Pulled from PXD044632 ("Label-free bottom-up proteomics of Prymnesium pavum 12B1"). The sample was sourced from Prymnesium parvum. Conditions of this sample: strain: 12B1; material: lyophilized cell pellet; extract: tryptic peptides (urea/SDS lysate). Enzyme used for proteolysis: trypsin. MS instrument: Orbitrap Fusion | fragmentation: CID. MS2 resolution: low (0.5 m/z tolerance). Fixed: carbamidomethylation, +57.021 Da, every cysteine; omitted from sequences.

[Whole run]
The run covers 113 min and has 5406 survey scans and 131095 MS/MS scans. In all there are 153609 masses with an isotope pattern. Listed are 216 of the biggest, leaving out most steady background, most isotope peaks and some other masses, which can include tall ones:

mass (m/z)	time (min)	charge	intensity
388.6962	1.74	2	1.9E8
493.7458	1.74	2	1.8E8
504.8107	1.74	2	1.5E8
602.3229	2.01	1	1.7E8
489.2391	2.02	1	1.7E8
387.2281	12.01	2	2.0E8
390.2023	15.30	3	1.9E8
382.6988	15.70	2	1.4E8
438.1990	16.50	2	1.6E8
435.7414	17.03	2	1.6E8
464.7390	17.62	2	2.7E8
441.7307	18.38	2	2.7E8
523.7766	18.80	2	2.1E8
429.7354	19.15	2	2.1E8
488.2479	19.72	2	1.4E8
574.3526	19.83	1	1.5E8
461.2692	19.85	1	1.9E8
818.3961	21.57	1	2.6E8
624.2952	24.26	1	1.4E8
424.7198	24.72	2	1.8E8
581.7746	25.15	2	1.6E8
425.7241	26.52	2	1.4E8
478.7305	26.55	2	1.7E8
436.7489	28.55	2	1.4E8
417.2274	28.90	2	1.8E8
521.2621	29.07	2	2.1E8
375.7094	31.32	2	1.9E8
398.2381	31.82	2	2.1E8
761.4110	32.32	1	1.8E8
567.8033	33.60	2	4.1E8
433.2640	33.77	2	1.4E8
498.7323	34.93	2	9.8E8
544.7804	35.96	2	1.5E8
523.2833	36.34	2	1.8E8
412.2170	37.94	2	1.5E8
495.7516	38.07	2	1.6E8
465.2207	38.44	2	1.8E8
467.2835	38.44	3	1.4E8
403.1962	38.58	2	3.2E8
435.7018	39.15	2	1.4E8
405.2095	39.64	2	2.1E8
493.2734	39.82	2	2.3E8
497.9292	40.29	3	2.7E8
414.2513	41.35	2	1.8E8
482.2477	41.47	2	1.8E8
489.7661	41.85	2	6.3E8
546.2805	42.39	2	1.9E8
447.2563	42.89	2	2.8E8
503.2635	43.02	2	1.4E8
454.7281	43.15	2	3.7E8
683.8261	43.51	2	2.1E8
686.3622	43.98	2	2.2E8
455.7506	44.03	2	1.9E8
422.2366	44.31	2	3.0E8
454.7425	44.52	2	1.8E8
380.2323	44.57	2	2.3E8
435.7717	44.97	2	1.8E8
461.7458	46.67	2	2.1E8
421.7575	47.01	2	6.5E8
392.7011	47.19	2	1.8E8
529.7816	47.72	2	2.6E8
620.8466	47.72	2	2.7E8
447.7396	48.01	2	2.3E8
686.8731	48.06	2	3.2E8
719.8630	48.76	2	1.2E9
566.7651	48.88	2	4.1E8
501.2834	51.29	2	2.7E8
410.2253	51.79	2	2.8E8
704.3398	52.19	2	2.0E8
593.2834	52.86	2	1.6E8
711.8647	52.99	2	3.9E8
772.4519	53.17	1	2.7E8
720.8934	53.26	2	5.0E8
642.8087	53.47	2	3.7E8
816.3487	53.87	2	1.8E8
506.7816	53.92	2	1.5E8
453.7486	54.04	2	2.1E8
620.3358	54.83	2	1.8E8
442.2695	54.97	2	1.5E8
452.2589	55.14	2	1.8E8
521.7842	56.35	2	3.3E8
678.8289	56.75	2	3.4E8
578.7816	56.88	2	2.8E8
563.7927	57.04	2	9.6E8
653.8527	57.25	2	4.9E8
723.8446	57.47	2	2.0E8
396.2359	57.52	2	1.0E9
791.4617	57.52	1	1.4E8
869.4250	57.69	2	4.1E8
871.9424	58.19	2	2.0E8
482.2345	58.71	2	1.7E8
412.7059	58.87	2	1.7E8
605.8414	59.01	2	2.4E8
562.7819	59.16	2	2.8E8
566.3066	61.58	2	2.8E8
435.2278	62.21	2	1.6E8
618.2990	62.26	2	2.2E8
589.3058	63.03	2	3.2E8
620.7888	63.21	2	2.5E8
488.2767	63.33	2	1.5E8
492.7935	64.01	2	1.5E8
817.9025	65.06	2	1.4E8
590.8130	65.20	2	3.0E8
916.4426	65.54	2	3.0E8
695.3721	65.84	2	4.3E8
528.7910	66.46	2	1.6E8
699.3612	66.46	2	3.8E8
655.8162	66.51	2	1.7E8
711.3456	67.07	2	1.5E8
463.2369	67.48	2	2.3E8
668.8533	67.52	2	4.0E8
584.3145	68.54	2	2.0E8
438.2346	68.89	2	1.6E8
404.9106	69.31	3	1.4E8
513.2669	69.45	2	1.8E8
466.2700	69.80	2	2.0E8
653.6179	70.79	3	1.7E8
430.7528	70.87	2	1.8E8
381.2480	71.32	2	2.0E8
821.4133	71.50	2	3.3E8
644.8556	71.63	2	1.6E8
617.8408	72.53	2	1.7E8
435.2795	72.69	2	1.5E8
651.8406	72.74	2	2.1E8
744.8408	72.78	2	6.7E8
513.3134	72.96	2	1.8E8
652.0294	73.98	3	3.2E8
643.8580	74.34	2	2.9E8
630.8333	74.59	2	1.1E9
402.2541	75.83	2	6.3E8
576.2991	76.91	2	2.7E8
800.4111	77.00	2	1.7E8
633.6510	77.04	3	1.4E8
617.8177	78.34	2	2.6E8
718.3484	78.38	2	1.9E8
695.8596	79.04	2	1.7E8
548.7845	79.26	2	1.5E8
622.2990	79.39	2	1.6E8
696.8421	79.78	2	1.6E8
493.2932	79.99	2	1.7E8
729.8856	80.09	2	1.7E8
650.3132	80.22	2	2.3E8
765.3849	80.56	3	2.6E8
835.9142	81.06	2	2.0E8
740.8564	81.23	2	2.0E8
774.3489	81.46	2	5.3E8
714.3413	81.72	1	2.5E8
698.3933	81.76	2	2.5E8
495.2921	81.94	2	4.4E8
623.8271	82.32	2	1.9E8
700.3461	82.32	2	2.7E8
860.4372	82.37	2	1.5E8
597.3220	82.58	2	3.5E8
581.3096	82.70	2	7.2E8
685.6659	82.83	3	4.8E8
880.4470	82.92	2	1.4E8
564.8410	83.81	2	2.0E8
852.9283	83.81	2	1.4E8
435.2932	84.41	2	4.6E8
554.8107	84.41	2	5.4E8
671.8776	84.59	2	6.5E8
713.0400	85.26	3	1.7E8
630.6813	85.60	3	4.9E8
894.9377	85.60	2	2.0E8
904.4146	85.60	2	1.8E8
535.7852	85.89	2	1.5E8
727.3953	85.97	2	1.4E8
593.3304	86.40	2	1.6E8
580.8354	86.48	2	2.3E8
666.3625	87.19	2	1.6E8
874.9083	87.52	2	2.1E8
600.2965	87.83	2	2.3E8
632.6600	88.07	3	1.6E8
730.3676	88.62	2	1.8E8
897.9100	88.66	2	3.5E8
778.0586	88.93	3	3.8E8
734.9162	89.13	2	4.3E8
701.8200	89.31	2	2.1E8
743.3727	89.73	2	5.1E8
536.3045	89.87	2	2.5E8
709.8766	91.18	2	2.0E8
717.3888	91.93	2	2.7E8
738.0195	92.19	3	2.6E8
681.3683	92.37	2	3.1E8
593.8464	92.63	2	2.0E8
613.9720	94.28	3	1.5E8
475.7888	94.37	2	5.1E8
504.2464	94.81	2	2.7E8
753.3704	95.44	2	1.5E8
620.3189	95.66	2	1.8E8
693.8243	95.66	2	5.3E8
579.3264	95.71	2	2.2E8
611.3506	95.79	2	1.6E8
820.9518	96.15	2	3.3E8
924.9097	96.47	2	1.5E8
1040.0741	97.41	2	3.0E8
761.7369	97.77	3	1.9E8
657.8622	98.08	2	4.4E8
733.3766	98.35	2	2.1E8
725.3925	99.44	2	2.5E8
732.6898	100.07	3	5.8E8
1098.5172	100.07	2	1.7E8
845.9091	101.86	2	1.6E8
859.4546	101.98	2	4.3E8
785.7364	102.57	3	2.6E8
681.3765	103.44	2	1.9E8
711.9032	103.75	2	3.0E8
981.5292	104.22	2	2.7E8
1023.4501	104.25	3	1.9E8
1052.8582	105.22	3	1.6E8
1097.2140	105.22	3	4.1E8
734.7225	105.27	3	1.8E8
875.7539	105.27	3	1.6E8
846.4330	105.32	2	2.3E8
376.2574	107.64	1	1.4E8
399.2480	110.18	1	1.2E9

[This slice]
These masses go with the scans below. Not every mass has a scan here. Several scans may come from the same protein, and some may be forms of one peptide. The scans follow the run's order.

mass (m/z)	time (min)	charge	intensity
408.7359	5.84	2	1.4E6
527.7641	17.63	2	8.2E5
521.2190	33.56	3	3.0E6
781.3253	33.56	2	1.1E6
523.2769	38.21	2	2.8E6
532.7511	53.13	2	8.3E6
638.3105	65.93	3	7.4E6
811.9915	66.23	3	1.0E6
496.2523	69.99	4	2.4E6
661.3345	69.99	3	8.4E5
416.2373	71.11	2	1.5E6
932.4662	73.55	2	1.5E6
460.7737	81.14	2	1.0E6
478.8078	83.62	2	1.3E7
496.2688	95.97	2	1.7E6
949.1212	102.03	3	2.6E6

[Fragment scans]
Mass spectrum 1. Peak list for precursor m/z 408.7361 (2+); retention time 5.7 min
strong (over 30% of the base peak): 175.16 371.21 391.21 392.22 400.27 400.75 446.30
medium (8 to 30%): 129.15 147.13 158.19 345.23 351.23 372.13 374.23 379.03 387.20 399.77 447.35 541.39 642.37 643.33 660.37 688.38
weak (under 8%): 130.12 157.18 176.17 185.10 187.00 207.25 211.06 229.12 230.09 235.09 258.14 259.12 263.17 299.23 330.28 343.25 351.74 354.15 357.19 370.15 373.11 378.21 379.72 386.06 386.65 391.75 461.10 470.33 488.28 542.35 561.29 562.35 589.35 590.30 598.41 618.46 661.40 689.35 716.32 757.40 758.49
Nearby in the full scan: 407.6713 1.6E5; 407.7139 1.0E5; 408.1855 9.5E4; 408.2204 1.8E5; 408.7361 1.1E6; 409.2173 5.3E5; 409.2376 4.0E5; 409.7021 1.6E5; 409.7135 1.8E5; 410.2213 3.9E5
Ranking:
1) RVDVATR - 99%
Peak annotations:
- 129.15: a1
- 157.18: y1-H2O
- 158.19: y1-NH3
- 175.16: y1
- 258.14: y2-H2O
- 259.12: y2-NH3
- 330.28: y3-NH3
- 343.25: a3
- 354.15: b3-NH3
- 371.21: b3
- 372.13: b3 isotope
- 399.77: precursor-H2O^2
- 446.30: y4
- 447.35: y4 isotope
- 470.33: b4
- 541.39: b5
- 561.29: y5
- 642.37: b6
- 660.37: y6
- 661.40: y6 isotope

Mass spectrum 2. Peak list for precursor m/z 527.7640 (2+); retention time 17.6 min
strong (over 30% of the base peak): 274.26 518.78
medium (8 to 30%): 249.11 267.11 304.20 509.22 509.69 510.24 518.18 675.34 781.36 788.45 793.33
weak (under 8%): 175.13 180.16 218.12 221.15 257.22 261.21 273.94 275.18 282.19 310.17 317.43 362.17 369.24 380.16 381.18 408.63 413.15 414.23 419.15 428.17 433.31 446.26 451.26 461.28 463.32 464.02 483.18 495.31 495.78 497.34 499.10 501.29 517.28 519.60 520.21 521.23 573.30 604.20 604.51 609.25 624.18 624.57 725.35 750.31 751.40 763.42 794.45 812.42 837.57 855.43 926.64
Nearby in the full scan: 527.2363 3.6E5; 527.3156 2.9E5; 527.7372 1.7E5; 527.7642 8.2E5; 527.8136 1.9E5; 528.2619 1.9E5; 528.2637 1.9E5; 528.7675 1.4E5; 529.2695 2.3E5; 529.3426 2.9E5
Ranking:
1) EHLASAGDVR - 99%
Peak annotations:
- 175.13: y1
- 249.11: b2-H2O
- 257.22: y2-NH3
- 267.11: b2
- 274.26: y2
- 362.17: b3-H2O
- 380.16: b3
- 381.18: b3 isotope
- 428.17: y4-H2O
- 433.31: b4-H2O
- 446.26: y4
- 451.26: b4
- 463.32: y9^2
- 517.28: y5
- 518.78: precursor-H2O^2
- 520.21: b5-H2O
- 675.34: y7
- 763.42: b8-H2O
- 781.36: b8
- 788.45: y8

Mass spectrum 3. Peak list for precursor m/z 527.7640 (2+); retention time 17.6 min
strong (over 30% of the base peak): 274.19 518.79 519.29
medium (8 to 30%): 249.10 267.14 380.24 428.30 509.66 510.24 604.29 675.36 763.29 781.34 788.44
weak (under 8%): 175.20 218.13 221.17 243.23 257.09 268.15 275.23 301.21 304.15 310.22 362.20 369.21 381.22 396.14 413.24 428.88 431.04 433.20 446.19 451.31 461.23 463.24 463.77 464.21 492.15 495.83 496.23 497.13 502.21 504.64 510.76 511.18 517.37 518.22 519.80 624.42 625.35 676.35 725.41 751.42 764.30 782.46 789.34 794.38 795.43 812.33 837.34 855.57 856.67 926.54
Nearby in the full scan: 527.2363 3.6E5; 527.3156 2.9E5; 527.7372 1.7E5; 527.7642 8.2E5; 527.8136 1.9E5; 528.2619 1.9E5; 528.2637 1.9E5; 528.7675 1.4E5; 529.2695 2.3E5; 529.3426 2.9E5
Same precursor as scan 2 and at about the same time. Shared peaks include that scan's b4, b8, y1, y2, y4, y5, y7 and y8.
Ranking:
1) EHLASAGDVR - 99%
Peak annotations:
- 175.20: y1
- 249.10: b2-H2O
- 267.14: b2
- 274.19: y2
- 362.20: b3-H2O
- 380.24: b3
- 381.22: b3 isotope
- 428.30: y4-H2O
- 433.20: b4-H2O
- 446.19: y4
- 451.31: b4
- 510.24: a5
- 517.37: y5
- 518.79: precursor-H2O^2
- 604.29: y6
- 675.36: y7
- 676.35: y7 isotope
- 763.29: b8-H2O
- 764.30: b8-H2O isotope
- 781.34: b8
- 782.46: b8 isotope
- 788.44: y8
- 789.34: y8 isotope

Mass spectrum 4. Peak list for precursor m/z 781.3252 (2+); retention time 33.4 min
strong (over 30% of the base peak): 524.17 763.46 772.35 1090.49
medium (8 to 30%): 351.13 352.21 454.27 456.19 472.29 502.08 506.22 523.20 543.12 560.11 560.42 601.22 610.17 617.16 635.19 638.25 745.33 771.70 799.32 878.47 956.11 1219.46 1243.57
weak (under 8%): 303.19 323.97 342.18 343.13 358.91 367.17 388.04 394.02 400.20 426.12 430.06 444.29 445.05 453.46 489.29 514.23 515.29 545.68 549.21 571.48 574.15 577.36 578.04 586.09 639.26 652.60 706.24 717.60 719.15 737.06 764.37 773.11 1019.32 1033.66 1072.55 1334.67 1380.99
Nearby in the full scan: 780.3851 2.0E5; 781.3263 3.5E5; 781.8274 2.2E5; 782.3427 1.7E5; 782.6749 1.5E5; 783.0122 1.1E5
Ranking:
1) GGLDEPDDGYSHSGR - 99%
Peak annotations:
- 343.13: b4
- 444.29: a5
- 454.27: b5-H2O
- 456.19: y4
- 472.29: b5
- 543.12: y5
- 601.22: y11-H2O^2
- 610.17: y11^2
- 706.24: y6
- 745.33: y7-H2O
- 763.46: y7
- 764.37: y7 isotope
- 772.35: precursor-H2O^2
- 799.32: b8
- 878.47: y8
- 1019.32: b10
- 1072.55: y10-H2O
- 1090.49: y10
- 1219.46: y11
- 1243.57: b12
- 1334.67: y12

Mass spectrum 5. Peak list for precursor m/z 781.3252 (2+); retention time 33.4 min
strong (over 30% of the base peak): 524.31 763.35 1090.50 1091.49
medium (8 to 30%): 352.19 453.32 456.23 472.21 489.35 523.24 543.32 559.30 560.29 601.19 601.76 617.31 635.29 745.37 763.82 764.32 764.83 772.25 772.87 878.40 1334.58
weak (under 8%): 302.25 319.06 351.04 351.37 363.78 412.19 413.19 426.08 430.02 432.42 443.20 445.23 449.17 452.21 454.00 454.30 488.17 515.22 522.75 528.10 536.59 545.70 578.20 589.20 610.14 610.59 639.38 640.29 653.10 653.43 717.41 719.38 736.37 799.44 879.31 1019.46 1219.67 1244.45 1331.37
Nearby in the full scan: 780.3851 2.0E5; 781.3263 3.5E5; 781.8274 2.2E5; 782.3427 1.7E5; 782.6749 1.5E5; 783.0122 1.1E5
The same precursor as scan 4 and at about the same time. Recurring here: scan 4's b10, y4, y5, y7, y8, y10, y11 and y12.
Ranking:
1) GGLDEPDDGYSHSGR - 99%
Peak annotations:
- 302.25: y3-NH3
- 319.06: y3
- 456.23: y4
- 472.21: b5
- 543.32: y5
- 745.37: y7-H2O
- 763.35: y7
- 772.25: precursor-H2O^2
- 799.44: b8
- 878.40: y8
- 879.31: y8 isotope
- 1019.46: b10
- 1090.50: y10
- 1091.49: y10 isotope
- 1219.67: y11
- 1334.58: y12

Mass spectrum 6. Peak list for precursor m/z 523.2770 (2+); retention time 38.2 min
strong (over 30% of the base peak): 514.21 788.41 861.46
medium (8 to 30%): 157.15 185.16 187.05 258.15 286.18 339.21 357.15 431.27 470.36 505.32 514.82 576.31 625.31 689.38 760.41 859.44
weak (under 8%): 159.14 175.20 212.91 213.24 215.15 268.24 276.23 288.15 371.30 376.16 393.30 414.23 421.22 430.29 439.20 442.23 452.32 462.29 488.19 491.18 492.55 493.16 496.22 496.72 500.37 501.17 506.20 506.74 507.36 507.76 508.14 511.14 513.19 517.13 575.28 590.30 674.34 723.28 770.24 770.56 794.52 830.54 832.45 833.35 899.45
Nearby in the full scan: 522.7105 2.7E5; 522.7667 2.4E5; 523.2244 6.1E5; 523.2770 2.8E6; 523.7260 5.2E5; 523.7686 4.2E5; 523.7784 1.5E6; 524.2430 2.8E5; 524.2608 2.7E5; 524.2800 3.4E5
Ranking:
1) AITALNDAEK - 99%
Peak annotations:
- 157.15: a2
- 185.16: b2
- 258.15: a3 or y2-H2O
- 276.23: y2
- 286.18: b3
- 339.21: b4-H2O
- 357.15: b4
- 431.27: y8^2
- 452.32: b5-H2O
- 462.29: y4
- 470.36: b5
- 514.21: precursor-H2O^2
- 576.31: y5
- 689.38: y6
- 760.41: y7
- 861.46: y8
- 899.45: b9

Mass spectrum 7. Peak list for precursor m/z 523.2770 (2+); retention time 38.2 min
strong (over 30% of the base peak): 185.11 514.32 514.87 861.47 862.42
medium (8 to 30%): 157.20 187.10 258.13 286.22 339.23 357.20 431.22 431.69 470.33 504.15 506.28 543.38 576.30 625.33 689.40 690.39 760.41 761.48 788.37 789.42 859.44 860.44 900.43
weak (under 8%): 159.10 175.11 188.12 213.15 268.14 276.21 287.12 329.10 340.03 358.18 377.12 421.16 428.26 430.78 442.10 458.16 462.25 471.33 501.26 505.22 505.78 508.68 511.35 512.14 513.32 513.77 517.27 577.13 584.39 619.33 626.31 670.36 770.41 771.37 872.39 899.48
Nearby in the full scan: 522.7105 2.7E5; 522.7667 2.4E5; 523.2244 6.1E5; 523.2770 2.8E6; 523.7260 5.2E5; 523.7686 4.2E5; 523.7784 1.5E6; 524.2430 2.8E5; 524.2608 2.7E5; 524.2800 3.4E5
Same precursor as scan 6 and at about the same time. Shared peaks include that scan's b9, y2, y4, y5, y6, y7, y8 and y8^2.
Ranking:
1) AITALNDAEK - 99%
Peak annotations:
- 157.20: a2
- 185.11: b2
- 258.13: a3 or y2-H2O
- 268.14: b3-H2O
- 276.21: y2
- 286.22: b3
- 339.23: b4-H2O
- 357.20: b4
- 358.18: b4 isotope
- 431.22: y8^2
- 462.25: y4
- 470.33: b5
- 471.33: b5 isotope
- 514.32: precursor-H2O^2
- 576.30: y5
- 577.13: y5 isotope
- 584.39: b6
- 689.40: y6
- 690.39: y6 isotope
- 760.41: y7
- 761.48: y7 isotope
- 770.41: b8
- 861.47: y8
- 862.42: y8 isotope
- 899.48: b9

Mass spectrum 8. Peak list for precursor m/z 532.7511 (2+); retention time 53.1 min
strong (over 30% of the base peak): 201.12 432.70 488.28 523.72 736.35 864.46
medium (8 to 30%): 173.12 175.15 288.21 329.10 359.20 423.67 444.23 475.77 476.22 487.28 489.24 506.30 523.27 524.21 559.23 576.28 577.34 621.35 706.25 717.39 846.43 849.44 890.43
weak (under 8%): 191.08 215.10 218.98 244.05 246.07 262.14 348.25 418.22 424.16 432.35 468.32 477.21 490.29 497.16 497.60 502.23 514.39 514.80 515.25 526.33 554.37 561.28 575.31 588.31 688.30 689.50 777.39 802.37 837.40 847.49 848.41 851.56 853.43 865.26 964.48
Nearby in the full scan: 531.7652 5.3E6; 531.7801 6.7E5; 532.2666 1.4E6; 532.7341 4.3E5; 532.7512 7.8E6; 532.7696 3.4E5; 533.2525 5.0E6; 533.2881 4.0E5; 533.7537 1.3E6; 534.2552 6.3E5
Ranking:
1) AEQDDFALR - 99%
Peak annotations:
- 173.12: a2
- 175.15: y1
- 201.12: b2
- 288.21: y2
- 329.10: b3
- 359.20: y3
- 432.70: y7^2
- 444.23: b4
- 488.28: y8-H2O^2 or y4-H2O
- 506.30: y4
- 523.72: precursor-H2O^2
- 559.23: b5
- 621.35: y5
- 688.30: b6-H2O
- 706.25: b6
- 736.35: y6
- 777.39: b7
- 846.43: y7-H2O
- 864.46: y7
- 865.26: y7 isotope
- 890.43: b8

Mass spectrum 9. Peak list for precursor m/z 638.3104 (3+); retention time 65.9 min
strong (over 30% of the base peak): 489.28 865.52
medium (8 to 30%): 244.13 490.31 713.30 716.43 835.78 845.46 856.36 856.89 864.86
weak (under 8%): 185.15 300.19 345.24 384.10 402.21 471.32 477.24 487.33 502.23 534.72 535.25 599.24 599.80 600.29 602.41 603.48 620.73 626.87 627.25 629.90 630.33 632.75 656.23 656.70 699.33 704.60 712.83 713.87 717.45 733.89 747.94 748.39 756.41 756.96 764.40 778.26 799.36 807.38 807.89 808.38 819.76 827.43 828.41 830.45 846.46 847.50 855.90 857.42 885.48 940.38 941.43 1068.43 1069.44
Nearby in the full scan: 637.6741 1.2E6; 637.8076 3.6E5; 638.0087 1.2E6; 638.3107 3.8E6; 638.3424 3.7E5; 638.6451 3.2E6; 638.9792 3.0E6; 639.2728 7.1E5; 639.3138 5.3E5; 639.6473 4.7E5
Ranking:
1) ALDSDKFYQENLSGTPK - 99%
Peak annotations:
- 185.15: b2
- 244.13: y2
- 300.19: b3
- 345.24: y3
- 402.21: y4
- 487.33: y9^2
- 489.28: y5
- 490.31: y5 isotope
- 502.23: b5
- 534.72: b9^2
- 599.24: b10^2
- 602.41: y6
- 603.48: y6 isotope
- 630.33: b6
- 713.30: b12^2
- 716.43: y7
- 756.41: b13^2
- 807.38: y14^2
- 835.78: b15^2
- 845.46: y8
- 846.46: y8 isotope
- 856.89: y15-NH3^2
- 864.86: y15^2
- 940.38: b8
- 1068.43: b9

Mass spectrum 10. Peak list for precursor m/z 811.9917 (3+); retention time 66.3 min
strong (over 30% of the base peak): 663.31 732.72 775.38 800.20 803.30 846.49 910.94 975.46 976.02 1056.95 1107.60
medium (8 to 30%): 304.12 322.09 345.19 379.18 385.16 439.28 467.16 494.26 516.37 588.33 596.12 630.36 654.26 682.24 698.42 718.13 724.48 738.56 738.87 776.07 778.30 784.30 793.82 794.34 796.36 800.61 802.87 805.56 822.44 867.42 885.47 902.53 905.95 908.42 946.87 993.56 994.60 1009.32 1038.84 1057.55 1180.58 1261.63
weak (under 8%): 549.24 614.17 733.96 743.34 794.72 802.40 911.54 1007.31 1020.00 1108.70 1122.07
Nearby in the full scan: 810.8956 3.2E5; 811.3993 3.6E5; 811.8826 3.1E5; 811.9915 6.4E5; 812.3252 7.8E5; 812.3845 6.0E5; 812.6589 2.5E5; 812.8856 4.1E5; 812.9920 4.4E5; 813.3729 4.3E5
Ranking:
1) GYTYEEAANQCCHNELDMTK - 99%
Peak annotations:
- 304.12: b3-H2O or y5^2
- 322.09: b3
- 379.18: y3
- 467.16: b4-H2O
- 494.26: y4
- 614.17: b5
- 654.26: y10^2
- 724.48: b12^2
- 738.87: y18^3
- 743.34: b6
- 775.38: y12^2
- 796.36: b7-H2O
- 846.49: y14^2
- 867.42: b8-H2O
- 885.47: b8
- 910.94: y15^2
- 975.46: y16^2
- 1056.95: y17^2
- 1107.60: y18^2

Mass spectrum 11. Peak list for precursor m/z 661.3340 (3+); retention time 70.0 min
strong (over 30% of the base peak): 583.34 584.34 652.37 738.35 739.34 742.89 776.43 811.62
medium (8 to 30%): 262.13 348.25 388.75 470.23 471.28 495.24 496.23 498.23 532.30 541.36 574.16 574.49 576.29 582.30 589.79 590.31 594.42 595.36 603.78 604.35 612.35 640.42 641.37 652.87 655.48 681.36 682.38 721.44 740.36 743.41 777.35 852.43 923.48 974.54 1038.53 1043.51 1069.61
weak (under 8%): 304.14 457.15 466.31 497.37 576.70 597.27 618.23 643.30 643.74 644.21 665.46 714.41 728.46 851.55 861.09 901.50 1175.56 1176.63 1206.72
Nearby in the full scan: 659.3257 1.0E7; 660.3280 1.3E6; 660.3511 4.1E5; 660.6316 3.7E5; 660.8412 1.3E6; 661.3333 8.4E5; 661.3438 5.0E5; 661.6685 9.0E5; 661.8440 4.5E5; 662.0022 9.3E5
Ranking:
1) FNVHGGSLSIGHPFGATGAR - 90%
Peak annotations:
- 262.13: b2
- 388.75: y8^2
- 470.23: a4
- 498.23: b4
- 532.30: y6
- 541.36: y17^3
- 574.49: y18^3
- 603.78: b12^2
- 612.35: b6
- 643.30: b13-H2O^2
- 652.37: b13^2
- 655.48: precursor-H2O^3
- 681.36: b7-H2O
- 714.41: y15^2
- 742.89: y16^2
- 776.43: y8
- 777.35: y8 isotope
- 811.62: y17^2
- 861.09: y18^2
- 1069.61: b11
- 1206.72: b12

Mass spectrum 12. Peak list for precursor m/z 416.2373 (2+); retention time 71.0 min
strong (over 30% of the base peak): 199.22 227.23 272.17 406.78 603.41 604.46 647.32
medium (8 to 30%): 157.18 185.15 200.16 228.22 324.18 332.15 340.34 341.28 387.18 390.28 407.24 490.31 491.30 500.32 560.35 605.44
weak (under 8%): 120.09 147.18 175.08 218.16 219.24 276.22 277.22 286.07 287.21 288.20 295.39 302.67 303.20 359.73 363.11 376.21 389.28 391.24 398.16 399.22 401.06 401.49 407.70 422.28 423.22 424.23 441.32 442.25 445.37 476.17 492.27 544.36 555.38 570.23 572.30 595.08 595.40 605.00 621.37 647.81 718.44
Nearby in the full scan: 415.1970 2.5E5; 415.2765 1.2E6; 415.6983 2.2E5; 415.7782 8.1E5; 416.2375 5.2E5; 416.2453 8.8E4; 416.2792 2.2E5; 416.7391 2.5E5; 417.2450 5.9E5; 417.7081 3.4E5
Ranking:
1) ALFLDPR - 95%
Peak annotations:
- 120.09: imm(F)
- 157.18: a2
- 175.08: y1
- 185.15: b2
- 272.17: y2
- 324.18: y5^2
- 332.15: b3
- 387.18: y3
- 406.78: precursor-H2O^2
- 445.37: b4
- 500.32: y4
- 560.35: b5
- 647.32: y5

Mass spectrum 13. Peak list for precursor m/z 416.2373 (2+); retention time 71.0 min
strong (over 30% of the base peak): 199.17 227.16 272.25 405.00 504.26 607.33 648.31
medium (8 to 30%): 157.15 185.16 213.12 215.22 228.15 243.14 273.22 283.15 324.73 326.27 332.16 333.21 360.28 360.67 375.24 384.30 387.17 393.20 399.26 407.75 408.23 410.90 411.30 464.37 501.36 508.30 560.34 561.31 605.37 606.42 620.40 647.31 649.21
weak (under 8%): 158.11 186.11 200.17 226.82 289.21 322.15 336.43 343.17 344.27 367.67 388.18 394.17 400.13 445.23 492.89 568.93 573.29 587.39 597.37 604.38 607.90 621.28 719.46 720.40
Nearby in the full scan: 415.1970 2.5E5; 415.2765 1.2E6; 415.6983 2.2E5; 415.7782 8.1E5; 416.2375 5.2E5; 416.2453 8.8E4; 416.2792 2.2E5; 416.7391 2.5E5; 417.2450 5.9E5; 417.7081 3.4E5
The same precursor as scan 12 and at about the same time. The peaks in common include scan 12's b2, b3, b4, b5, y2, y3 and y5.
Ranking:
1) ALFLDPR - 80%
Peak annotations:
- 157.15: a2 or y1-H2O
- 185.16: b2
- 272.25: y2
- 332.16: b3
- 387.17: y3
- 445.23: b4
- 560.34: b5
- 647.31: y5

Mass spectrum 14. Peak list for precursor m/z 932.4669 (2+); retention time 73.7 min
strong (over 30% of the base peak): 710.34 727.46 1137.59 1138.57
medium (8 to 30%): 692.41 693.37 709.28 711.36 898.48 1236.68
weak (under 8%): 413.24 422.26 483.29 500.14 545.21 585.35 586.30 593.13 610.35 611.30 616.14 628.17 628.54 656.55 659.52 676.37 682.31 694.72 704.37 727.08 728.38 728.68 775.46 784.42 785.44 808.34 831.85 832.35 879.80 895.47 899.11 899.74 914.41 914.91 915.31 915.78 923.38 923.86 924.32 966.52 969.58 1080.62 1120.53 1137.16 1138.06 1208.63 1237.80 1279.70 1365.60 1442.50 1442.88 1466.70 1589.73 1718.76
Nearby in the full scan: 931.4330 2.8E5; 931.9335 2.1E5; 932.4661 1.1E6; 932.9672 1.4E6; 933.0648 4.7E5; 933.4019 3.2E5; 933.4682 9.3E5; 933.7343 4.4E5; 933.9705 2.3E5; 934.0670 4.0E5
Ranking:
1) SNLGQQVPAANGAAYFQK - 99%
Peak annotations:
- 422.26: y3
- 483.29: b5-NH3
- 585.35: y4
- 610.35: b6-H2O
- 611.30: b6-NH3
- 709.28: b7-H2O or y6-H2O
- 710.34: b7-NH3 or y6-NH3
- 727.46: y6 or b7
- 775.46: y15^2
- 784.42: y7
- 785.44: y7 isotope
- 895.47: b9
- 898.48: y8
- 966.52: b10
- 969.58: y9
- 1080.62: b11
- 1137.59: y11
- 1208.63: b13
- 1236.68: y12
- 1237.80: y12 isotope
- 1279.70: b14
- 1442.88: b15
- 1589.73: b16

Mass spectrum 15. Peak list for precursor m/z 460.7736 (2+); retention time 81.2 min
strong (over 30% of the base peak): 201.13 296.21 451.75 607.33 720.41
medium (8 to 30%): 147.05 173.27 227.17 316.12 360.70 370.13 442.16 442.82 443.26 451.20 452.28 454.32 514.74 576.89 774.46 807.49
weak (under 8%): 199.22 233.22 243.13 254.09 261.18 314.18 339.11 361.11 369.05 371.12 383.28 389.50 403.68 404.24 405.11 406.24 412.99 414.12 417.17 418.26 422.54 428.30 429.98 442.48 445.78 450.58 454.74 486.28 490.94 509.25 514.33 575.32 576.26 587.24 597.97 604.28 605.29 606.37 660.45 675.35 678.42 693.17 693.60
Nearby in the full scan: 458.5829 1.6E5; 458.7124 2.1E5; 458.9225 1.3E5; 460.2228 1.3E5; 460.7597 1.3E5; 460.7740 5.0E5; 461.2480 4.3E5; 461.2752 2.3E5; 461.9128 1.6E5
Ranking:
1) LSLPYSLK - 55%
Peak annotations:
- 147.05: y1
- 173.27: a2
- 201.13: b2
- 243.13: y2-NH3
- 296.21: b3-H2O
- 314.18: b3
- 360.70: y6^2
- 383.28: a4
- 404.24: y7^2
- 451.75: precursor-H2O^2
- 607.33: y5
- 720.41: y6
- 774.46: b7
- 807.49: y7

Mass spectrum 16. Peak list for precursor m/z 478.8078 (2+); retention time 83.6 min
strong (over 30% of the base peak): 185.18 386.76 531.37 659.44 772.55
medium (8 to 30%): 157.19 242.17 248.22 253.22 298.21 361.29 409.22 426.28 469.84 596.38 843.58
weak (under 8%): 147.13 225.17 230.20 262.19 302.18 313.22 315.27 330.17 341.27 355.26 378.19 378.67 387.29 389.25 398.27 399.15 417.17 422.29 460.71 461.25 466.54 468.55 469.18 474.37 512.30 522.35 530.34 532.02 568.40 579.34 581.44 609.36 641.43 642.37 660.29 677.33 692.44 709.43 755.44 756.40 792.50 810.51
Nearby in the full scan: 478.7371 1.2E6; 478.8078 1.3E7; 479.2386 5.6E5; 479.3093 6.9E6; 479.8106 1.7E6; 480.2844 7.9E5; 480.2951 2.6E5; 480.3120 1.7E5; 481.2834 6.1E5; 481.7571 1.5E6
Ranking:
1) LALQGLLTK - 99%
Peak annotations:
- 147.13: y1
- 157.19: a2
- 185.18: b2
- 248.22: y2
- 298.21: b3
- 330.17: y6^2
- 361.29: y3
- 386.76: y7^2
- 409.22: b4-NH3
- 422.29: y8^2
- 426.28: b4
- 469.84: precursor-H2O^2
- 474.37: y4
- 531.37: y5
- 579.34: b6-NH3
- 596.38: b6
- 642.37: y6-NH3
- 659.44: y6
- 660.29: y6 isotope
- 709.43: b7
- 755.44: y7-NH3
- 772.55: y7
- 792.50: b8-H2O
- 810.51: b8
- 843.58: y8

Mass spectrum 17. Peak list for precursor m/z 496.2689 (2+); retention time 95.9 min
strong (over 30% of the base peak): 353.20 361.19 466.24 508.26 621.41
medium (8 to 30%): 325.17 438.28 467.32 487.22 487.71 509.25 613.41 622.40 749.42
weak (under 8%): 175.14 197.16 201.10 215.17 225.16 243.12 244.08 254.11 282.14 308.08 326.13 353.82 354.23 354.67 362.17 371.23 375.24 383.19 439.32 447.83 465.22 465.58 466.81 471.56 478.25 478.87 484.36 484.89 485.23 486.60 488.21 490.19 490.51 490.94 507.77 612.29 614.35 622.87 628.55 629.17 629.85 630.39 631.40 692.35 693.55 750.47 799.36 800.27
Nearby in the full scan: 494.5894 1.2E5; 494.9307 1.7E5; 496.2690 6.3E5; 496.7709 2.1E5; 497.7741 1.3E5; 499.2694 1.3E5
Ranking:
1) ELGAIFWR - 99%
Peak annotations:
- 175.14: y1
- 215.17: a2
- 225.16: b2-H2O
- 243.12: b2
- 282.14: b3-H2O
- 353.20: b4-H2O
- 361.19: y2
- 362.17: y2 isotope
- 371.23: b4
- 375.24: y6^2
- 466.24: b5-H2O
- 484.36: b5
- 487.22: precursor-H2O^2
- 508.26: y3
- 509.25: y3 isotope
- 613.41: b6-H2O
- 614.35: b6-H2O isotope
- 621.41: y4
- 622.40: y4 isotope
- 692.35: y5
- 749.42: y6
- 750.47: y6 isotope
- 799.36: b7-H2O
- 800.27: b7-H2O isotope

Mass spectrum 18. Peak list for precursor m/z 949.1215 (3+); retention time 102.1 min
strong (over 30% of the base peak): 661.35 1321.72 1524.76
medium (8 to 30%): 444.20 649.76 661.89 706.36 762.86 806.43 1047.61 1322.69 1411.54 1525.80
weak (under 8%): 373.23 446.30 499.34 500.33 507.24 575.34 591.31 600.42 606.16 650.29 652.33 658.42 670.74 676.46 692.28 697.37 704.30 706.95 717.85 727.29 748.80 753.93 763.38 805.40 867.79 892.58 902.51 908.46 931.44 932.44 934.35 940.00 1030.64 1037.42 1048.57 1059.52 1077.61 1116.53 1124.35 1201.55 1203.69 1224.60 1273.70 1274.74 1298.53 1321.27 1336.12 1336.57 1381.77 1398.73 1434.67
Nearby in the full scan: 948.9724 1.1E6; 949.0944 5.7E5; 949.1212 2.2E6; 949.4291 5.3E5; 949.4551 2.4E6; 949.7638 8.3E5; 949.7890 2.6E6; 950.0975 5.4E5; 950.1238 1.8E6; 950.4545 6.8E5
Ranking:
1) AAEAHAAGIFDDEIIPFQGSTEETGIR - 90%
Peak annotations:
- 446.30: y4
- 575.34: y5
- 649.76: b13^2
- 661.35: b8-H2O or y12^2
- 704.30: y6
- 706.36: b14^2
- 717.85: y13^2
- 762.86: b15^2
- 805.40: y7
- 892.58: y8
- 931.44: y9-H2O
- 1059.52: y10-H2O
- 1077.61: y10
- 1224.60: y11
- 1298.53: b13
- 1321.72: y12
- 1322.69: y12 isotope
- 1336.12: b26^2
- 1411.54: b14
- 1434.67: y13
- 1524.76: b15
- 1525.80: b15 isotope

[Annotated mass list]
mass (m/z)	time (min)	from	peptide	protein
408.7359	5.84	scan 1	RVDVATR	RRM domain-containing protein (A0AB34IDI4)
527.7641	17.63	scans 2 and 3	EHLASAGDVR	RRM domain-containing protein (A0AB34IDI4)
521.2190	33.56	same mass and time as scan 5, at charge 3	GGLDEPDDGYSHSGR	RRM domain-containing protein (A0AB34IDI4)
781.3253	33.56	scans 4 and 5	GGLDEPDDGYSHSGR	RRM domain-containing protein (A0AB34IDI4)
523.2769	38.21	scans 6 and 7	AITALNDAEK	2-oxoisovalerate dehydrogenase subunit alpha (A0AB34IS27)
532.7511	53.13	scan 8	AEQDDFALR	acetyl-CoA C-acyltransferase (A0AB34K0Q0)
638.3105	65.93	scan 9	ALDSDKFYQENLSGTPK	acetyl-CoA C-acyltransferase (A0AB34K0Q0)
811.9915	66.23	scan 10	GYTYEEAANQCCHNELDMTK	2-oxoisovalerate dehydrogenase subunit alpha (A0AB34IS27)
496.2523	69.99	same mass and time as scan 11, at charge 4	FNVHGGSLSIGHPFGATGAR	acetyl-CoA C-acyltransferase (A0AB34K0Q0)
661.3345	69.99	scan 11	FNVHGGSLSIGHPFGATGAR	acetyl-CoA C-acyltransferase (A0AB34K0Q0)
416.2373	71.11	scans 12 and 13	ALFLDPR	Small ribosomal subunit protein mS23 (A0AB34ISQ5)
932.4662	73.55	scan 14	SNLGQQVPAANGAAYFQK	2-oxoisovalerate dehydrogenase subunit alpha (A0AB34IS27)
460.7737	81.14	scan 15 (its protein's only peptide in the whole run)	LSLPYSLK (uncertain)	B30.2/SPRY domain-containing protein (A0AB34ICE9), if the peptide is right (rests on one peptide)
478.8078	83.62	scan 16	LALQGLLTK	acetyl-CoA C-acyltransferase (A0AB34K0Q0)
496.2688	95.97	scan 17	ELGAIFWR	2-oxoisovalerate dehydrogenase subunit alpha (A0AB34IS27)
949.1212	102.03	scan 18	AAEAHAAGIFDDEIIPFQGSTEETGIR	acetyl-CoA C-acyltransferase (A0AB34K0Q0)

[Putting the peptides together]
- Scans 1, 2, 3, 4 and 5: 3 peptides of RRM domain-containing protein (AB1Y20_014261, A0AB34IDI4). These scans cover residues 109-125 and 189-203 of its 231 residues.
- Scans 6, 7, 10, 14 and 17: 4 peptides of 2-oxoisovalerate dehydrogenase subunit alpha (AB1Y20_008625, A0AB34IS27). These scans cover residues 144-171, 191-208 and 381-390 of its 440 residues.
- Scans 8, 9, 11, 16 and 18: 5 peptides of acetyl-CoA C-acyltransferase (AB1Y20_008943, A0AB34K0Q0). These scans cover residues 38-46, 195-203, 208-234, 345-361 and 370-389 of its 426 residues.